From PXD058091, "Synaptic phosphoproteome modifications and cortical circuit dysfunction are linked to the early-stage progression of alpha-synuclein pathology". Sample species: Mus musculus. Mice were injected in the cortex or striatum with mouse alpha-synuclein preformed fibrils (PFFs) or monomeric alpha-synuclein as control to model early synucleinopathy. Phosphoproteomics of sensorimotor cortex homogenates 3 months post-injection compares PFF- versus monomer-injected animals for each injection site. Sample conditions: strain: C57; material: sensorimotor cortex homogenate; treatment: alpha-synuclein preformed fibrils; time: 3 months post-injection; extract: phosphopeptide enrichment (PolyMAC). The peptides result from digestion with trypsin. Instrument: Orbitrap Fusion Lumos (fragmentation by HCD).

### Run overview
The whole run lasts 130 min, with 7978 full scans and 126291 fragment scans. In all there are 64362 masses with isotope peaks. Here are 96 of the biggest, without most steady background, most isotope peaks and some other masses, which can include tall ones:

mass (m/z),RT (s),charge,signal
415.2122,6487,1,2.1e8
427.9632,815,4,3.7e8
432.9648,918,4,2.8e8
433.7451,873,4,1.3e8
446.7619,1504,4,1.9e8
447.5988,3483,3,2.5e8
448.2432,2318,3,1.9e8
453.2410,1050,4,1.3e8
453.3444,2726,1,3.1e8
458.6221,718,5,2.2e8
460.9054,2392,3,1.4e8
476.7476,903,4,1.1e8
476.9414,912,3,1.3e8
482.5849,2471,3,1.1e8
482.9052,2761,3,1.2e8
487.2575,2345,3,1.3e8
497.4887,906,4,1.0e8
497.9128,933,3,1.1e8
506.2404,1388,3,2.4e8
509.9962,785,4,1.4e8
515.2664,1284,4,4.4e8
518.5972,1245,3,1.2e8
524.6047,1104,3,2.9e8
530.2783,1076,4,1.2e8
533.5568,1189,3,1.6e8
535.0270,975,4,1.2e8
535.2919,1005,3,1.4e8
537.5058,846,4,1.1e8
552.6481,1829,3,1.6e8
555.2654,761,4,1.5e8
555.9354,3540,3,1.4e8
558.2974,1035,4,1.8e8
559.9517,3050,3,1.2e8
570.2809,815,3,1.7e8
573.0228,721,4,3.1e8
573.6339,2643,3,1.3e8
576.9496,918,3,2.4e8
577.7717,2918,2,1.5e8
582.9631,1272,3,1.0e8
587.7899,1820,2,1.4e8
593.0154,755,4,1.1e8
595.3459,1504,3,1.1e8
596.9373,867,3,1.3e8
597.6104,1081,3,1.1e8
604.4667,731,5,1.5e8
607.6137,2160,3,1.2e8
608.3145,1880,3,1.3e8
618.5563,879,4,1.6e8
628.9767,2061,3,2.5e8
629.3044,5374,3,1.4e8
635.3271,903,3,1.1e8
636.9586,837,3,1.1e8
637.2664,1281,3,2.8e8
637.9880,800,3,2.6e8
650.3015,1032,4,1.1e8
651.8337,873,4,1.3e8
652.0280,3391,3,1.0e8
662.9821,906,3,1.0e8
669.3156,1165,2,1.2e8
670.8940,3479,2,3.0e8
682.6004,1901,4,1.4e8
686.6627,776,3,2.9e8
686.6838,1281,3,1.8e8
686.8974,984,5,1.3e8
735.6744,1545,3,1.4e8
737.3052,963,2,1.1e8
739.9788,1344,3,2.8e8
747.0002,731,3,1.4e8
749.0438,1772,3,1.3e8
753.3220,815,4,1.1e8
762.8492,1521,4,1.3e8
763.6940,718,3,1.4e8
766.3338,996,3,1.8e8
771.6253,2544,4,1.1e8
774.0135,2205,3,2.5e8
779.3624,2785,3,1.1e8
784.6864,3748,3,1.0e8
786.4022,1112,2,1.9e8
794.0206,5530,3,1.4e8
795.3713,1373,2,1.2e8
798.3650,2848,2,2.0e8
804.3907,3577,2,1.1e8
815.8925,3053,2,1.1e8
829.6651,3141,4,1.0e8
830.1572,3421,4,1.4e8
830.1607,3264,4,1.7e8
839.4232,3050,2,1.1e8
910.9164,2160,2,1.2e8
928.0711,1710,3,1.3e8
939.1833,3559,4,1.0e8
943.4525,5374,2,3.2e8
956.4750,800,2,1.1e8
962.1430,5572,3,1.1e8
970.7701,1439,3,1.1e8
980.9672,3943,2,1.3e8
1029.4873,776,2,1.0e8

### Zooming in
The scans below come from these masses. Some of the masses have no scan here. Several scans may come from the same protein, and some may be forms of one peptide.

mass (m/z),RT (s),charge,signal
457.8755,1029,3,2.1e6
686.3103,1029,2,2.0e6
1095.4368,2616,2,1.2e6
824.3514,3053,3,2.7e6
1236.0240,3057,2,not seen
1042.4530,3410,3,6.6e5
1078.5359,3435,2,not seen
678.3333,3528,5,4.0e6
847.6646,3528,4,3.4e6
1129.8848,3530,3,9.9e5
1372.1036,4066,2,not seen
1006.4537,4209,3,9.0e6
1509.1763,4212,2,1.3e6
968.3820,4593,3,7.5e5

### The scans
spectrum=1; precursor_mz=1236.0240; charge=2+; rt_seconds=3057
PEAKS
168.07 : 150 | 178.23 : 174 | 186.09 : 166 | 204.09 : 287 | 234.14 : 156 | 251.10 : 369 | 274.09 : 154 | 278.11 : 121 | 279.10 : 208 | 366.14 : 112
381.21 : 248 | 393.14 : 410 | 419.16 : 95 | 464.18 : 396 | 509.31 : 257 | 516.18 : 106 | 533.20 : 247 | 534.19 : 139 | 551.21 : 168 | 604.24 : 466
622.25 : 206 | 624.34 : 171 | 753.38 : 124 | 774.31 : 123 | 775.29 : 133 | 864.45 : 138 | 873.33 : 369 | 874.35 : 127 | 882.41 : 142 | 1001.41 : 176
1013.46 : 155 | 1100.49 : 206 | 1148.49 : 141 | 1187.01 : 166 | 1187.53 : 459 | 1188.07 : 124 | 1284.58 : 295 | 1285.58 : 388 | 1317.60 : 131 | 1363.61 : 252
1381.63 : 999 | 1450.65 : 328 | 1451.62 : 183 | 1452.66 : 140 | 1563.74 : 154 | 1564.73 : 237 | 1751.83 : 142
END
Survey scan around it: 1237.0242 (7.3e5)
Fragment assignments: 234.14 [y_2+] | 381.21 [y_3+] | 509.31 [y_4+] | 624.34 [y_5+] | 753.38 [y_6+] | 1013.46 [y_8+] | 1100.49 [y_9+] | 1187.53 [y_10+] | 1284.58 [y_11+] | 1381.63 [y_12+] | 279.10 [b_2+] | 393.14 [b_3+] | 464.18 [b_4+] | 551.21 [b_5+] | 622.25 [b_6+] | 1363.61 [y_12-H2O+] | 1450.65 [y_13-H3PO4+] | 1563.74 [y_14-H3PO4+] | 1751.83 [y_16-H3PO4+] | 533.20 [b_5-H2O+] | 604.24 [b_6-H2O+] | 251.10 [a_2+] | 186.09 [NA internal] | 278.11 [YN internal] | 1285.58 [y_11+ M+1] | 1564.73 [y_14-H3PO4+ M+1]
First choice: DYNASASTIS(ph)PPSSMEEDKFSK (prob. 0.95)

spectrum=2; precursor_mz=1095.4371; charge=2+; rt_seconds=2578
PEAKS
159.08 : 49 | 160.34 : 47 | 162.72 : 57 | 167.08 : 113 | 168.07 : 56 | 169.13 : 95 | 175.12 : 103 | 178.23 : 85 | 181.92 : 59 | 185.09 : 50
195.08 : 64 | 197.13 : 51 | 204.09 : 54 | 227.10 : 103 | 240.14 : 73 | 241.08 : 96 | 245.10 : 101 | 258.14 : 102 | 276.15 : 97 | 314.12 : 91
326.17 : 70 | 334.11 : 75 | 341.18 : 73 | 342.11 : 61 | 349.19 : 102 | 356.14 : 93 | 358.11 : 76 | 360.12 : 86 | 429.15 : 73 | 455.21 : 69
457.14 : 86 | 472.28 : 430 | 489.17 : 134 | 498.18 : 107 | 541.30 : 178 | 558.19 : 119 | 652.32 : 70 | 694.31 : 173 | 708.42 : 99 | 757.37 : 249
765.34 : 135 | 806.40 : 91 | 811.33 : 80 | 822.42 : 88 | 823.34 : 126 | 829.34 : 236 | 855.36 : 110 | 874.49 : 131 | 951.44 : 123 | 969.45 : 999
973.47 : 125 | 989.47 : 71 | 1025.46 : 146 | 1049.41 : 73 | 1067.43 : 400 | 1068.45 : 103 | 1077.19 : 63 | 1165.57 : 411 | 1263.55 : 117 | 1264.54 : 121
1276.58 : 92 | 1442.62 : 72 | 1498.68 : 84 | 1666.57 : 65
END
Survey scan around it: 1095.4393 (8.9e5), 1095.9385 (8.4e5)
Fragment assignments: 276.15 [y_2+] | 472.28 [y_4+] | 1067.43 [y_9+] | 1263.55 [y_11+] | 159.08 [b_2+] | 258.14 [y_2-H2O+] | 541.30 [y_5-H3PO4+] | 757.37 [y_7-H3PO4+] | 969.45 [y_9-H3PO4+] | 1049.41 [y_9-H2O+] | 1165.57 [y_11-H3PO4+] | 341.18 [b_4-H3PO4+] | 829.34 [b_8-H3PO4+] | 1025.46 [b_10-H3PO4+] | 169.13 [PV-CO internal] | 197.13 [PV internal] | 227.10 [EP internal] | 245.10 [PM(ox) internal] | 326.17 [EPV internal] | 360.12 [PM(ox)D internal] | 489.17 [PM(ox)DE internal] | 1264.54 [y_11+ M+1]
First choice: ASLS(ph)PM(ox)DEPVPDSES(ph)PVEK (prob. 0.85)

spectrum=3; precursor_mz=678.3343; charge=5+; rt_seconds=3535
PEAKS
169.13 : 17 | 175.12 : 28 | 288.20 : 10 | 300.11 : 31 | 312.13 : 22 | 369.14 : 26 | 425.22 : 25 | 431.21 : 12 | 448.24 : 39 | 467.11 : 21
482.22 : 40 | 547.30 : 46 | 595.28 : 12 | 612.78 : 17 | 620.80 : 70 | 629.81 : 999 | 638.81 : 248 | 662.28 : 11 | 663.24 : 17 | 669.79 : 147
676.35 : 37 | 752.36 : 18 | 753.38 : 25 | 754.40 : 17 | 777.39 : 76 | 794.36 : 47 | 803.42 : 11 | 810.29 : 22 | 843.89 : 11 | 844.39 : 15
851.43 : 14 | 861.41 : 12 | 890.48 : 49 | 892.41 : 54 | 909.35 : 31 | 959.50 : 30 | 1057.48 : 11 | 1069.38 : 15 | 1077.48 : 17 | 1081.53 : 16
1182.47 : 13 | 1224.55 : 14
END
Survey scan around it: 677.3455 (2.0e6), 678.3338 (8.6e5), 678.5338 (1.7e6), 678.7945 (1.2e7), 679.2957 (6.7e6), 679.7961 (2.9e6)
Fragment assignments: 175.12 [y_1+] | 662.28 [y_5+] | 861.41 [y_7+] | 431.21 [y_7++] | 1077.48 [y_9+] | 1224.55 [y_10+] | 612.78 [y_10++] | 794.36 [y_13++] | 843.89 [y_14++] | 892.41 [y_15++] | 595.28 [y_15+++] | 312.13 [b_3+] | 425.22 [b_4+] | 752.36 [b_7+] | 851.43 [b_8+] | 1081.53 [b_10+] | 753.38 [b_14++] | 844.39 [y_7-NH3+]
First choice: SSHLPTEVTEKPQAVPVSFEFSEAKDENER (prob. 0.90)

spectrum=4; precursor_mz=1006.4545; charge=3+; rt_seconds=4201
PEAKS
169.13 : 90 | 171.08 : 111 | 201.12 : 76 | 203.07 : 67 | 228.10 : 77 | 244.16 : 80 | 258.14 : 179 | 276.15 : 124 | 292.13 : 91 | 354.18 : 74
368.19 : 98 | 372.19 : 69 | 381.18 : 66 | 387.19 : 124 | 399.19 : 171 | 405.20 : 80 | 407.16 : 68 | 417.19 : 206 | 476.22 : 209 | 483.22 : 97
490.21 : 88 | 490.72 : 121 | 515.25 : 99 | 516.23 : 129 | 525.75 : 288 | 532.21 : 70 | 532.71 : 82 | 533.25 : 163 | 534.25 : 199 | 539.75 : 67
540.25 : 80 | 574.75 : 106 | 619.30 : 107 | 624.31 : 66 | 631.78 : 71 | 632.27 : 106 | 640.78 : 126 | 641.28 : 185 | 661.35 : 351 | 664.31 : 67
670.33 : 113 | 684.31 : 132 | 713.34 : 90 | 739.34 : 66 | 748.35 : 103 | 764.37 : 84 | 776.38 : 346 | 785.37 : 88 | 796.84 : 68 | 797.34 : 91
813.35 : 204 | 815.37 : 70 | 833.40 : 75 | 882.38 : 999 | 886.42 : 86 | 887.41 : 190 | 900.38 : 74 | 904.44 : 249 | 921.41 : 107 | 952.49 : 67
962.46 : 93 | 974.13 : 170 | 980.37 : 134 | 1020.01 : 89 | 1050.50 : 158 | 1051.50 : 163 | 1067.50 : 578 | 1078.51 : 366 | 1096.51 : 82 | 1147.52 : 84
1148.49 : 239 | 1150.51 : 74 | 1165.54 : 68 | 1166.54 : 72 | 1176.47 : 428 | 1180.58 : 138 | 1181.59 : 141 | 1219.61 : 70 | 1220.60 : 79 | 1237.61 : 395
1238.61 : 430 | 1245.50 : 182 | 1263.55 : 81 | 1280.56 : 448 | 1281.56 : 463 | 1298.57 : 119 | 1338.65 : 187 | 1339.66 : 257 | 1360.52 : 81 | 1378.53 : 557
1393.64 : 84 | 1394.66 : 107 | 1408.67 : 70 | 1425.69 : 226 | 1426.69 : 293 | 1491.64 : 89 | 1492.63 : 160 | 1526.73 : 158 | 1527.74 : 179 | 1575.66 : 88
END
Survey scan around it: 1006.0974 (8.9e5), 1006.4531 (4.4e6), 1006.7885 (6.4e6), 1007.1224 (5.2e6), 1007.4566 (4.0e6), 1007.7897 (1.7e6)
Fragment assignments: 276.15 [y_2+] | 405.20 [y_3+] | 533.25 [y_4+] | 661.35 [y_5+] | 776.38 [y_6+] | 904.44 [y_7+] | 1067.50 [y_8+] | 534.25 [y_8++] | 1180.58 [y_9+] | 1237.61 [y_10+] | 619.30 [y_10++] | 1338.65 [y_11+] | 1425.69 [y_12+] | 713.34 [y_12++] | 1526.73 [y_13+] | 684.31 [b_6+] | 813.35 [b_7+] | 1176.47 [b_10+] | 1378.53 [b_12+] | 796.84 [b_14++] | 258.14 [y_2-H2O+] | 387.19 [y_3-H2O+] | 515.25 [y_4-H2O+] | 516.23 [y_4-NH3+] | 886.42 [y_7-H2O+] | 887.41 [y_7-NH3+] | 1408.67 [y_12-NH3+] | 962.46 [y_17-NH3++] | 882.38 [b_8-H3PO4+] | 490.21 [b_9-H3PO4++] | 1078.51 [b_10-H3PO4+] | 539.75 [b_10-H3PO4++] | 1165.54 [b_11-H3PO4+] | 1245.50 [b_11-H2O+] | 1280.56 [b_12-H3PO4+] | 1360.52 [b_12-H2O+] | 640.78 [b_12-H3PO4++] | 1393.64 [b_13-H3PO4+] | 1575.66 [b_14-NH3+] | 1298.57 [b_23-NH3++] | 203.07 [SD internal] | 292.13 [YQ internal] | 372.19 [QDK internal] | 399.19 [PVSD internal] | 407.16 [YQD internal] | 540.25 [b_10-H3PO4++ M+1] | 641.28 [b_12-H3PO4++ M+1] | 797.34 [b_14++ M+1] | 1166.54 [b_11-H3PO4+ M+1] | 1181.59 [y_9+ M+1] | 1238.61 [y_10+ M+1] | 1281.56 [b_12-H3PO4+ M+1] | 1339.66 [y_11+ M+1] | 1426.69 [y_12+ M+1] | 1527.74 [y_13+ M+1]
First choice: (pyro)-QGFPDRES(ph)PVSDLTSTGLYQDKQEEK (prob. 0.98)

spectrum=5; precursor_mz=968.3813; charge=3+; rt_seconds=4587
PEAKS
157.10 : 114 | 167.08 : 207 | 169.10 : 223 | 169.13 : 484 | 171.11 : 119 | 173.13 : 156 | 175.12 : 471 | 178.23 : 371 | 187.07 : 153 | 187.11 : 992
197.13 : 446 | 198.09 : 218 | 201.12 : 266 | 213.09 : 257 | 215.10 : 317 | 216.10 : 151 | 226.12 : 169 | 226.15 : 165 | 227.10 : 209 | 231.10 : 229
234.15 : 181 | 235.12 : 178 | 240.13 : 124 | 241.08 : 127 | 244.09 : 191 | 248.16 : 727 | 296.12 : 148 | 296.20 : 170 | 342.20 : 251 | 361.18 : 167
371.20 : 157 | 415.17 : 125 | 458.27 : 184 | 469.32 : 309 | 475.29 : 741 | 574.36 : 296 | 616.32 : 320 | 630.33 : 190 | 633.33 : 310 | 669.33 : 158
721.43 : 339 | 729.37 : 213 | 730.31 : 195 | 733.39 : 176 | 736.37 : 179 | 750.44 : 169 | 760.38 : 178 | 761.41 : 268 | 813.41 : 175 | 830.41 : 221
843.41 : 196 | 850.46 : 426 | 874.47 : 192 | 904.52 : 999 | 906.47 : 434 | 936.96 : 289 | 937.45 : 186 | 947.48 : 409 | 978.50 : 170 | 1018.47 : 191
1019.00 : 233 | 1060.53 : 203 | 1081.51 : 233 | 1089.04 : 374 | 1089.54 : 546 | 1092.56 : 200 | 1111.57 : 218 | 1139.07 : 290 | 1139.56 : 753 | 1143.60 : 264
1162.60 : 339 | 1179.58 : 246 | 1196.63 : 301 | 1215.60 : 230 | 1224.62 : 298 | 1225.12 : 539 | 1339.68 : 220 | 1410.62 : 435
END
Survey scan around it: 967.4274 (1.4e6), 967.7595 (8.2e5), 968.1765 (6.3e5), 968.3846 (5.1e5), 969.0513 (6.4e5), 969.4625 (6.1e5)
Fragment assignments: 248.16 [y_2+] | 475.29 [y_4+] | 574.36 [y_5+] | 721.43 [y_6+] | 850.46 [y_7+] | 1162.60 [y_10+] | 215.10 [b_2+] | 458.27 [y_4-NH3+] | 616.32 [y_11-H3PO4++] | 415.17 [b_4-H3PO4+] | 187.11 [a_2+] | 361.18 [FVN internal]
First choice: DVMS(ph)DETNNEETES(ph)PSQEFVNITK (prob. 0.40); else DVMSDET(ph)NNEETES(ph)PSQEFVNITK (prob. 0.20); else DVMSDETNNEET(ph)ES(ph)PSQEFVNITK (prob. 0.20)

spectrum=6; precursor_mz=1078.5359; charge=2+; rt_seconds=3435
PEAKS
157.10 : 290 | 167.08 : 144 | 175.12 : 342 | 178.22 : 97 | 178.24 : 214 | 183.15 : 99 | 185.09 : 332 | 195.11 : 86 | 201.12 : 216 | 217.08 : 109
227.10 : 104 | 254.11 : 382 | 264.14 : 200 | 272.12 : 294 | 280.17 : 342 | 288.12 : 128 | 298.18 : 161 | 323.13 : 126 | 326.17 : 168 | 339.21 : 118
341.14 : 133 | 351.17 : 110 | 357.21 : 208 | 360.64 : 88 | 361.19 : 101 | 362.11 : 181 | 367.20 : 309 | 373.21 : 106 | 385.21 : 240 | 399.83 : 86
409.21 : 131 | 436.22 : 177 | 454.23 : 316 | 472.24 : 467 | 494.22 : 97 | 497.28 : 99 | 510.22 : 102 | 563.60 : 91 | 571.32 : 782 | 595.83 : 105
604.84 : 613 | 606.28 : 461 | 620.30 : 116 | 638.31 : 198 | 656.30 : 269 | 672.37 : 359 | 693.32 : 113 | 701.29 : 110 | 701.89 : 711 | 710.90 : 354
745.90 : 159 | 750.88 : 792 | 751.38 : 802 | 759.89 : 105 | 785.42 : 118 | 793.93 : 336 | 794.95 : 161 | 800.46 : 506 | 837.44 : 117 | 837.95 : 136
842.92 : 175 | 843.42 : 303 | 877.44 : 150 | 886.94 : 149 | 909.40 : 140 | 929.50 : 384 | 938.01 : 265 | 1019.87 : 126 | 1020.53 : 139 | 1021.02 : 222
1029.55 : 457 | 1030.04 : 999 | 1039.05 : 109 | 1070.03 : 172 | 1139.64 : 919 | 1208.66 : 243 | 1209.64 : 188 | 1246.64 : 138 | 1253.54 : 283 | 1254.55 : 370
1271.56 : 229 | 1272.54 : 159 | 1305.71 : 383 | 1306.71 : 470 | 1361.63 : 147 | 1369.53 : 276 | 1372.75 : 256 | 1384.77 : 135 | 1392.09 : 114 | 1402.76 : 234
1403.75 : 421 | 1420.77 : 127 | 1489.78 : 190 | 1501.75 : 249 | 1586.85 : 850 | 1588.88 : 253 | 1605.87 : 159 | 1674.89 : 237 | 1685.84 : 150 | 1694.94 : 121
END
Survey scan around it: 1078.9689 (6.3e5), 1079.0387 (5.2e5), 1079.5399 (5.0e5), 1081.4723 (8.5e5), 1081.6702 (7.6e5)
Fragment assignments: 175.12 [y_1+] | 361.19 [y_3+] | 571.32 [y_5+] | 672.37 [y_6+] | 800.46 [y_7+] | 929.50 [y_8+] | 1139.64 [y_10+] | 750.88 [y_13++] | 842.92 [y_15++] | 185.09 [b_2+] | 272.12 [b_3+] | 385.21 [b_4+] | 472.24 [b_5+] | 1208.66 [y_11-H3PO4+] | 604.84 [y_11-H3PO4++] | 1305.71 [y_12-H3PO4+] | 1402.76 [y_13-H3PO4+] | 701.89 [y_13-H3PO4++] | 1586.85 [y_15-H3PO4+] | 793.93 [y_15-H3PO4++] | 837.44 [y_16-H3PO4++] | 167.08 [b_2-H2O+] | 254.11 [b_3-H2O+] | 367.20 [b_4-H2O+] | 454.23 [b_5-H2O+] | 638.31 [b_7-H2O+] | 157.10 [a_2+] | 357.21 [a_4+] | 1029.55 [precursor-H3PO4++] | 1070.03 [precursor-NH3++] | 195.11 [PP internal] | 201.12 [SL internal] | 280.17 [PSL-H2O internal] | 298.18 [PSL internal] | 362.11 [PPS(ph) internal] | 701.29 [PPS(ph)PIE internal] | 751.38 [y_13++ M+1] | 837.95 [y_16-H3PO4++ M+1] | 843.42 [y_15++ M+1] | 1306.71 [y_12-H3PO4+ M+1]
First choice: SPSLSPSPPS(ph)PIEKTPLGER (prob. 0.95)

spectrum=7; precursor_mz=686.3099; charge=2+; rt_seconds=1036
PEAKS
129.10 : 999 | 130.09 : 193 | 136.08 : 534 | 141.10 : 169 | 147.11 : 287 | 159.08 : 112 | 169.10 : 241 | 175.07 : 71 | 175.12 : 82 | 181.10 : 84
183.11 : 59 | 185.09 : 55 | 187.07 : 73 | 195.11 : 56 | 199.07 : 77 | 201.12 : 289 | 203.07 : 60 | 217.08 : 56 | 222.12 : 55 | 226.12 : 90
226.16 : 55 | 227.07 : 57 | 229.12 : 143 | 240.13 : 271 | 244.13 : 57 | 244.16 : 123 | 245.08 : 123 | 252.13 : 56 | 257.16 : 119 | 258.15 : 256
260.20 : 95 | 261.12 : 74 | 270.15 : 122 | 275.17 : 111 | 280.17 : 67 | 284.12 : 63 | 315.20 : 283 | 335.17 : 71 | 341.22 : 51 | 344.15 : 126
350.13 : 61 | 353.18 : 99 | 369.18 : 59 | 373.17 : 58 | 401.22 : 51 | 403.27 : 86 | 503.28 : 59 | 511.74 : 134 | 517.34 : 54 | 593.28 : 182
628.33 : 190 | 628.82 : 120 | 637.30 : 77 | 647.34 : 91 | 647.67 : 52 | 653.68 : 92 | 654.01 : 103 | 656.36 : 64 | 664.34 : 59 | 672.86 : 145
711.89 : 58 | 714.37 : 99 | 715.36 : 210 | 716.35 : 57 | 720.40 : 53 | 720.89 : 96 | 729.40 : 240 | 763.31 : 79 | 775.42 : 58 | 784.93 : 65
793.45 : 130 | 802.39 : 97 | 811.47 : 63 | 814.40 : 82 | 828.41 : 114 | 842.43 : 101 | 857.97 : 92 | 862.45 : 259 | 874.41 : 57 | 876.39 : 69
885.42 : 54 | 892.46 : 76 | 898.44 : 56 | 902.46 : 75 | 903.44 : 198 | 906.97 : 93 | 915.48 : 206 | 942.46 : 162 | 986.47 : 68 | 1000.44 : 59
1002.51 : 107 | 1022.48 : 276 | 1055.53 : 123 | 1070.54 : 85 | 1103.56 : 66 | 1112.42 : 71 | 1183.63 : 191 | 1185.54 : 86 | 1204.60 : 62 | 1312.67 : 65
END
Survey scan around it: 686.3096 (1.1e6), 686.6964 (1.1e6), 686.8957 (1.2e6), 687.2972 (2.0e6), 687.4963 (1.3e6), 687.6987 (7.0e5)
Fragment assignments: 147.11 [y_1+] | 260.20 [y_2+] | 517.34 [y_4+] | 775.42 [y_6+] | 862.45 [y_7+] | 1022.48 [y_8+] | 511.74 [y_8++] | 1185.54 [y_9+] | 593.28 [y_9++] | 187.07 [b_2+] | 350.13 [b_3+] | 1112.42 [b_9+] | 129.10 [y_1-H2O+] | 130.09 [y_1-NH3+] | 159.08 [a_2+] | 136.08 [imm. Y]
First choice: DAYC(cam)SEEKELK (prob. 0.99)

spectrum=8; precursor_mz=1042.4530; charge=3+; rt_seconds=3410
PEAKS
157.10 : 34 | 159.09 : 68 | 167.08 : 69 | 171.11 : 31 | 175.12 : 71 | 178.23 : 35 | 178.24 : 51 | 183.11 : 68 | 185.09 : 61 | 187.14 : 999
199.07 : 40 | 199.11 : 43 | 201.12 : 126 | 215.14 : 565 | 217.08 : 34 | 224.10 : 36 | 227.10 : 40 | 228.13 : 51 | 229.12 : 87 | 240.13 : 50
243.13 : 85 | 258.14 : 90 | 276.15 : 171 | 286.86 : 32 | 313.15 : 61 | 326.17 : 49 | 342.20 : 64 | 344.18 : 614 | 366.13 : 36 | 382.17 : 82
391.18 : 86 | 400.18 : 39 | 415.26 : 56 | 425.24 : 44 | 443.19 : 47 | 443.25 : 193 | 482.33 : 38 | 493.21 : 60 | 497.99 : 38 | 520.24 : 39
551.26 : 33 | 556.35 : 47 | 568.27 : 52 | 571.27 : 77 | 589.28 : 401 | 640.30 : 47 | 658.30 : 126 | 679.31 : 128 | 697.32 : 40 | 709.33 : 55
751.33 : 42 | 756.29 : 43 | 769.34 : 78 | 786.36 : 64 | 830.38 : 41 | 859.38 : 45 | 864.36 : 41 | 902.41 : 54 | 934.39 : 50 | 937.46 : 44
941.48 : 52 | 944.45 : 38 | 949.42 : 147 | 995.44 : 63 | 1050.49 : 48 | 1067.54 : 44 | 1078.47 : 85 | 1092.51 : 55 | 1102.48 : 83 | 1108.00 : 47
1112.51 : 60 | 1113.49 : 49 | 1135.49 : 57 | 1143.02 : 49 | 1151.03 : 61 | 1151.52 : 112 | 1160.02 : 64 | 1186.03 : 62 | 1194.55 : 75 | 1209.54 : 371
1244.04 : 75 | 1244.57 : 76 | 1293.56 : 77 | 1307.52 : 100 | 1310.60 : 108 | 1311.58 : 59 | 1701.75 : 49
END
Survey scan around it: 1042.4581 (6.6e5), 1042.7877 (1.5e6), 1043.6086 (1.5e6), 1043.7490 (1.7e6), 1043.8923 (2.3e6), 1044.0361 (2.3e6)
Fragment assignments: 276.15 [y_2+] | 391.18 [y_3+] | 589.28 [y_5+] | 1307.52 [y_10+] | 215.14 [b_2+] | 344.18 [b_3+] | 443.25 [b_4+] | 258.14 [y_2-H2O+] | 571.27 [y_5-H2O+] | 658.30 [y_6-H3PO4+] | 786.36 [y_7-H3PO4+] | 949.42 [y_8-H3PO4+] | 1209.54 [y_10-H3PO4+] | 1310.60 [y_11-H3PO4+] | 1160.02 [y_22-H3PO4++] | 326.17 [b_3-H2O+] | 425.24 [b_4-H2O+] | 187.14 [a_2+] | 415.26 [a_4+] | 157.10 [PS-CO internal] | 167.08 [PS-H2O internal] | 171.11 [TP-CO internal] | 183.11 [VT-H2O internal] | 185.09 [PS internal] | 199.07 [TD-H2O internal] | 199.11 [TP internal] | 201.12 [VT internal] | 217.08 [TD internal] | 229.12 [EV internal] | 243.13 [LE internal] | 313.15 [PSQ internal] | 342.20 [LEV internal] | 400.18 [PSQS internal]
First choice: TLEVVS(ph)PSQSVTGSAGHTPYYQS(ph)PTDEK (prob. 0.70); else TLEVVSPSQSVTGS(ph)AGHTPYYQS(ph)PTDEK (prob. 0.05)

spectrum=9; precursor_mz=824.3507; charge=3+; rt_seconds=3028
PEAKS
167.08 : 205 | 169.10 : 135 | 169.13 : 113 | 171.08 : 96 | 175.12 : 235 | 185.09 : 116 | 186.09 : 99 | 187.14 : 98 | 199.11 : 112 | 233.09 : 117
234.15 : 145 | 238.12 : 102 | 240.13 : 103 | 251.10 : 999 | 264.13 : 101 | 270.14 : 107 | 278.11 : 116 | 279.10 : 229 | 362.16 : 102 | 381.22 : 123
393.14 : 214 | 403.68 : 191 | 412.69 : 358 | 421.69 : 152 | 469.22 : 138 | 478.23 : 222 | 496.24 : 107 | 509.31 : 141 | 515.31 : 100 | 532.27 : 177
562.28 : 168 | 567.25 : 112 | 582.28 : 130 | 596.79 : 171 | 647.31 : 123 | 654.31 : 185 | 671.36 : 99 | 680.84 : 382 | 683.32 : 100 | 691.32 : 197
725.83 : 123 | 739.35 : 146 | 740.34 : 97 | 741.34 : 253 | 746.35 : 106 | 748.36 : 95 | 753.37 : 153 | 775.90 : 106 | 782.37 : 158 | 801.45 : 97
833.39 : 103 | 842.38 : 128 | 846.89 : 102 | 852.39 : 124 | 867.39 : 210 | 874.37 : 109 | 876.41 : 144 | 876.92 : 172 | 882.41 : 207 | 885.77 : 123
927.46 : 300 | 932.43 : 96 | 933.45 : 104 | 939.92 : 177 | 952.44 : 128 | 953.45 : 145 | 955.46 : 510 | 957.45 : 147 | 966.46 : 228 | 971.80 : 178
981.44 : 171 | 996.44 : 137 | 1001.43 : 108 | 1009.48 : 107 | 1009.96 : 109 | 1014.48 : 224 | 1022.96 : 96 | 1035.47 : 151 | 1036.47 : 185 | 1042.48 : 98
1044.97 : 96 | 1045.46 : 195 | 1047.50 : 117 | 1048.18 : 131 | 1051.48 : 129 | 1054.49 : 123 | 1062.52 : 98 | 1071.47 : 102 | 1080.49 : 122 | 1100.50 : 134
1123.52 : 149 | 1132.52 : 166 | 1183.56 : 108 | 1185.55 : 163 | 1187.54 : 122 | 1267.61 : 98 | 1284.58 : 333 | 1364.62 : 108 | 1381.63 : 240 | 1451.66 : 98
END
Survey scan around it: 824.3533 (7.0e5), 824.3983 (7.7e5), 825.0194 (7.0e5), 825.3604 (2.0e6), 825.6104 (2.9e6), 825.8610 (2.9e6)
Same neutral mass as scan 1, in a different charge state and at about the same time. Shared peaks include scan 1's y_2+, y_3+, y_4+, y_6+, y_9+, y_10+, y_11+ and y_12+.
Fragment assignments: 234.15 [y_2+] | 381.22 [y_3+] | 509.31 [y_4+] | 753.37 [y_6+] | 882.41 [y_7+] | 1100.50 [y_9+] | 1187.54 [y_10+] | 1284.58 [y_11+] | 1381.63 [y_12+] | 691.32 [y_12++] | 279.10 [b_2+] | 393.14 [b_3+] | 996.44 [y_8-NH3+] | 1364.62 [y_12-NH3+] | 725.83 [y_13-H3PO4++] | 782.37 [y_14-H3PO4++] | 876.41 [y_16-H3PO4++] | 955.46 [y_18-H3PO4++] | 251.10 [a_2+] | 478.23 [DKFS internal] | 876.92 [y_16-H3PO4++ M+1]
First choice: DYNASASTIS(ph)PPSSMEEDKFSK (prob. 0.98)

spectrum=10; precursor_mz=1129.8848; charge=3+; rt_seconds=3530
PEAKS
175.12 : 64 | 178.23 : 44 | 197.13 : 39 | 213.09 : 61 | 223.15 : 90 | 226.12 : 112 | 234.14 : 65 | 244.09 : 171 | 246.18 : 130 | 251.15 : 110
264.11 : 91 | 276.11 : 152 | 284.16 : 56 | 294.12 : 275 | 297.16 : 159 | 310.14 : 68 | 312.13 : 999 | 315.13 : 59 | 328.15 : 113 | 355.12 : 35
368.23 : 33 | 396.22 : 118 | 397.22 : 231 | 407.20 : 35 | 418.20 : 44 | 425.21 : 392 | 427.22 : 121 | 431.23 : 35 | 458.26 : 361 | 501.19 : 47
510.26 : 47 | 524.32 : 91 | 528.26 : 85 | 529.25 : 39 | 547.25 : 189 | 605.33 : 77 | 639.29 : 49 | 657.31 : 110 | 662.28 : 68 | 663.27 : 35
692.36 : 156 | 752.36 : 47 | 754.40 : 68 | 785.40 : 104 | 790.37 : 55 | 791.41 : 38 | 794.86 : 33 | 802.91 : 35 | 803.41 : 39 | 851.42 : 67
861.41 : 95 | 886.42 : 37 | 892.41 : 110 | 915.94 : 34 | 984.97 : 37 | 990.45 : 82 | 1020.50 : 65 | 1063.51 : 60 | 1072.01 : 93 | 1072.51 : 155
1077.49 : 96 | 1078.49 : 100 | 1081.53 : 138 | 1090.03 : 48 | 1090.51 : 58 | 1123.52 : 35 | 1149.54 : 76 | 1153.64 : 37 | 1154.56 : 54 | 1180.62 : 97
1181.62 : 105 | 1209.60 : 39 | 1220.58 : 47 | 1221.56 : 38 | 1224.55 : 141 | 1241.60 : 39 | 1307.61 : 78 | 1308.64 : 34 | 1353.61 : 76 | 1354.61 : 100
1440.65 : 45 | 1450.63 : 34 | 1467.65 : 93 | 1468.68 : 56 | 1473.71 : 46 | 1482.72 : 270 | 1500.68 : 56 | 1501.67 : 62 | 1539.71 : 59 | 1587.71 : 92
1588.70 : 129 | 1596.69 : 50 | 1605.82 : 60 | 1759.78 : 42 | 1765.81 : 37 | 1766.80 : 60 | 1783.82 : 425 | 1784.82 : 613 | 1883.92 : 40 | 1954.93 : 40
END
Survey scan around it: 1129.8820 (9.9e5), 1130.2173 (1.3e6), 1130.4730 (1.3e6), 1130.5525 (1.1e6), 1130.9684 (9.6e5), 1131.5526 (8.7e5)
Same neutral mass as scan 3, at another charge and at about the same time. Recurring here: scan 3's b_8+, b_10+, y_1+, y_5+, y_7+, y_9+, y_10+ and y_15++.
Fragment assignments: 175.12 [y_1+] | 418.20 [y_3+] | 547.25 [y_4+] | 662.28 [y_5+] | 790.37 [y_6+] | 861.41 [y_7+] | 990.45 [y_8+] | 1077.49 [y_9+] | 1224.55 [y_10+] | 1353.61 [y_11+] | 1500.68 [y_12+] | 1587.71 [y_13+] | 1783.82 [y_15+] | 892.41 [y_15++] | 1090.03 [y_19++] | 312.13 [b_3+] | 425.21 [b_4+] | 752.36 [b_7+] | 851.42 [b_8+] | 1081.53 [b_10+] | 1209.60 [b_11+] | 802.91 [b_15++] | 529.25 [y_4-H2O+] | 1765.81 [y_15-H2O+] | 1766.80 [y_15-NH3+] | 1473.71 [y_26-NH3++] | 294.12 [b_3-H2O+] | 407.20 [b_4-H2O+] | 1063.51 [b_10-H2O+] | 397.22 [a_4+] | 1181.62 [a_11+] | 284.16 [PVS internal] | 297.16 [PQA internal] | 310.14 [PTE-H2O internal] | 328.15 [PTE internal] | 396.22 [PQAV internal] | 427.22 [PTEV internal] | 657.31 [PTEVTE internal] | 803.41 [b_15++ M+1] | 1078.49 [y_9+ M+1] | 1354.61 [y_11+ M+1] | 1501.67 [y_12+ M+1] | 1784.82 [y_15+ M+1]
First choice: SSHLPTEVTEKPQAVPVSFEFSEAKDENER (prob. 0.99)
Apparently also in the isolation window: DQAGEYEC(cam)SAENDVSFPDVK/2 at m/z 1130.47, with 244.09 [b_2+] | 246.18 [y_2+] | 315.13 [b_3+] | 458.26 [y_4+] | 501.19 [b_5+] | 605.33 [y_5+] | 692.36 [y_6+] | 1020.50 [y_9+] | 1149.54 [y_10+] | 1220.58 [y_11+] | 1307.61 [y_12+] | 1596.69 [y_14+]

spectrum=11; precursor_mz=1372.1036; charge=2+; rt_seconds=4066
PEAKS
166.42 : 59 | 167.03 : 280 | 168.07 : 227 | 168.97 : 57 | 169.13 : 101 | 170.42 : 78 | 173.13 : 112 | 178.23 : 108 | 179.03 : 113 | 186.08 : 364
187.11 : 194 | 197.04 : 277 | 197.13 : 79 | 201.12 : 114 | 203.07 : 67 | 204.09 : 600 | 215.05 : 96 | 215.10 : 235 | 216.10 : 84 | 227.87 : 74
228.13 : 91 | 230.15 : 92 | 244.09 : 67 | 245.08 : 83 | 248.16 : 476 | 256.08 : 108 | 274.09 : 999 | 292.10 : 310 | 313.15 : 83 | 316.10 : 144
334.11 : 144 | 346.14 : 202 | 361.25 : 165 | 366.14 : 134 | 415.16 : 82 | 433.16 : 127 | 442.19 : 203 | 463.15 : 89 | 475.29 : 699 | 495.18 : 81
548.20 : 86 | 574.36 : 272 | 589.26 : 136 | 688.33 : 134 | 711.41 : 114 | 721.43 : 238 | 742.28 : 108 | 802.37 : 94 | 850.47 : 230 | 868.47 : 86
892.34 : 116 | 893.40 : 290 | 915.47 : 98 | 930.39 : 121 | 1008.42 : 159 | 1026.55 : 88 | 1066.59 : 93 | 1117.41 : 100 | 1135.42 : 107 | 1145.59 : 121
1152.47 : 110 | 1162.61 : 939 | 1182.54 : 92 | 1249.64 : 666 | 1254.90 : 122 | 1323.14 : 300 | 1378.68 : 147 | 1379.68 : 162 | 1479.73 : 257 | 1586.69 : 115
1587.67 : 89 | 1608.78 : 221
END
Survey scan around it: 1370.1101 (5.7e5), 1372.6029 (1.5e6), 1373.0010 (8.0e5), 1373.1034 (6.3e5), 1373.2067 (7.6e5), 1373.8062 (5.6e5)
Fragment assignments: 248.16 [y_2+] | 361.25 [y_3+] | 475.29 [y_4+] | 574.36 [y_5+] | 721.43 [y_6+] | 850.47 [y_7+] | 1162.61 [y_10+] | 1249.64 [y_11+] | 1378.68 [y_12+] | 1479.73 [y_13+] | 1608.78 [y_14+] | 215.10 [b_2+] | 346.14 [b_3+] | 548.20 [b_5+] | 892.34 [b_8+] | 1135.42 [b_10+] | 230.15 [y_2-H2O+] | 1145.59 [y_10-NH3+] | 1117.41 [b_10-H2O+] | 187.11 [a_2+] | 203.07 [SD internal] | 216.10 [TN internal] | 228.13 [NI internal] | 244.09 [NE internal] | 245.08 [DE internal] | 313.15 [PSQ internal] | 316.10 [MSD-H2O internal] | 334.11 [MSD internal] | 442.19 [PSQE internal] | 463.15 [MSDE internal] | 589.26 [PSQEF internal] | 688.33 [PSQEFV internal] | 1379.68 [y_12+ M+1]
First choice: DVMSDETNNEETESPSQEFVNITK (prob. 0.99)

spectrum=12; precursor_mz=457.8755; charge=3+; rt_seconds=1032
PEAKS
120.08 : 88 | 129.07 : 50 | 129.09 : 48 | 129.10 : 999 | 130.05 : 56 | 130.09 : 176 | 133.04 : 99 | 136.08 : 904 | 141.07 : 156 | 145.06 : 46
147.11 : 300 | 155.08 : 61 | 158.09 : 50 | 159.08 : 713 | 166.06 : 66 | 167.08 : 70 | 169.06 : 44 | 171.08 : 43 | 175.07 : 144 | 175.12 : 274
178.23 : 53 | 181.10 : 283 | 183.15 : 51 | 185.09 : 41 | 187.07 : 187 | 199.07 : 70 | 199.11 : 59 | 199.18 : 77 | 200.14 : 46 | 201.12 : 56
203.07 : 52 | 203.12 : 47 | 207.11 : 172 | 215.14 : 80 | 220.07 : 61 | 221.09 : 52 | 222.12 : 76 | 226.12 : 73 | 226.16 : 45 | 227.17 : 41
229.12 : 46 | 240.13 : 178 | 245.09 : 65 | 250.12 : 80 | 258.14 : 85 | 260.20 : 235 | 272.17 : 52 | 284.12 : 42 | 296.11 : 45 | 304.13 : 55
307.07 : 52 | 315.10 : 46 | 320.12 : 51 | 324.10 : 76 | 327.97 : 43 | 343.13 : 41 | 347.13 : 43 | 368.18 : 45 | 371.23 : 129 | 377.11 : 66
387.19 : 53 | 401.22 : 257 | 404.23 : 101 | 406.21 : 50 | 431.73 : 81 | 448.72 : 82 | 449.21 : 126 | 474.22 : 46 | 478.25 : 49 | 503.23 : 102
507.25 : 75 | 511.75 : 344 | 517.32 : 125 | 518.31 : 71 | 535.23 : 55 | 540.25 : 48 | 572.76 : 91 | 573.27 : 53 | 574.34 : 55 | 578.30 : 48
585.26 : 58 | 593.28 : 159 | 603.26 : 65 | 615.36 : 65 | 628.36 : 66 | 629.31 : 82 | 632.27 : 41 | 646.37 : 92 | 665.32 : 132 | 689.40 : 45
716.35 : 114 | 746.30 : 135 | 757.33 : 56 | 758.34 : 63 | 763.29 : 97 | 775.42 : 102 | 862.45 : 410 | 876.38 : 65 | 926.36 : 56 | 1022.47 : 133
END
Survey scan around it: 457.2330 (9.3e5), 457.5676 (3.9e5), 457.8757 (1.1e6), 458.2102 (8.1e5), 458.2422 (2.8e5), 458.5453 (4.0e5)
The same neutral mass as scan 7, at another charge and at about the same time. Shared peaks include that scan's b_2+, y_1+, y_2+, y_6+, y_7+, y_8++ and y_9++.
Fragment assignments: 147.11 [y_1+] | 260.20 [y_2+] | 646.37 [y_5+] | 775.42 [y_6+] | 862.45 [y_7+] | 431.73 [y_7++] | 511.75 [y_8++] | 593.28 [y_9++] | 187.07 [b_2+] | 129.10 [y_1-H2O+] | 130.09 [y_1-NH3+] | 371.23 [y_3-H2O+] | 503.23 [y_8-NH3++] | 169.06 [b_2-H2O+] | 159.08 [a_2+] | 377.11 [C(cam)SE internal] | 474.22 [SEEK internal] | 133.04 [imm. C(cam)] | 136.08 [imm. Y]
First choice: DAYC(cam)SEEKELK (prob. 0.99)

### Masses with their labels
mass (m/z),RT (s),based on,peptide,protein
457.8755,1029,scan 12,DAYC(cam)SEEKELK,Map1b
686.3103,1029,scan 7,DAYC(cam)SEEKELK,Map1b
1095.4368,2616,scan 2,ASLS(ph)PM(ox)DEPVPDSES(ph)PVEK,Map1b
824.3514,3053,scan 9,DYNASASTIS(ph)PPSSMEEDKFSK,Map1b
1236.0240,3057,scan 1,DYNASASTIS(ph)PPSSMEEDKFSK,Map1b
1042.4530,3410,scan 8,TLEVVS(ph)PSQSVTGSAGHTPYYQS(ph)PTDEK (uncertain),"Map1b, if the peptide is right"
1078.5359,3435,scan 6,SPSLSPSPPS(ph)PIEKTPLGER,Map1b
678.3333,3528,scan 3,SSHLPTEVTEKPQAVPVSFEFSEAKDENER,Map1b
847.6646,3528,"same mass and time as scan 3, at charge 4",SSHLPTEVTEKPQAVPVSFEFSEAKDENER,Map1b
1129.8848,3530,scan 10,SSHLPTEVTEKPQAVPVSFEFSEAKDENER,Map1b
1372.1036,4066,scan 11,DVMSDETNNEETESPSQEFVNITK,Map1b
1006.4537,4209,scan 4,(pyro)-QGFPDRES(ph)PVSDLTSTGLYQDKQEEK,Map1b
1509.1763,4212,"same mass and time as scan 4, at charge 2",(pyro)-QGFPDRES(ph)PVSDLTSTGLYQDKQEEK,Map1b
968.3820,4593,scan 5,DVMS(ph)DETNNEETES(ph)PSQEFVNITK (only a guess),"Map1b, if the peptide is right"

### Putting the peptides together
- Scans 1, 2, 3, 4, 6, 7, 9, 10, 11 and 12: 7 peptides of Microtubule-associated protein 1B (Map1b, P14873). These scans cover residues 1138-1161, 1195-1216, 1221-1231, 1251-1270, 1340-1388 and 1431-1456 of its 2464 residues. Scans 5 and 8 may belong here too.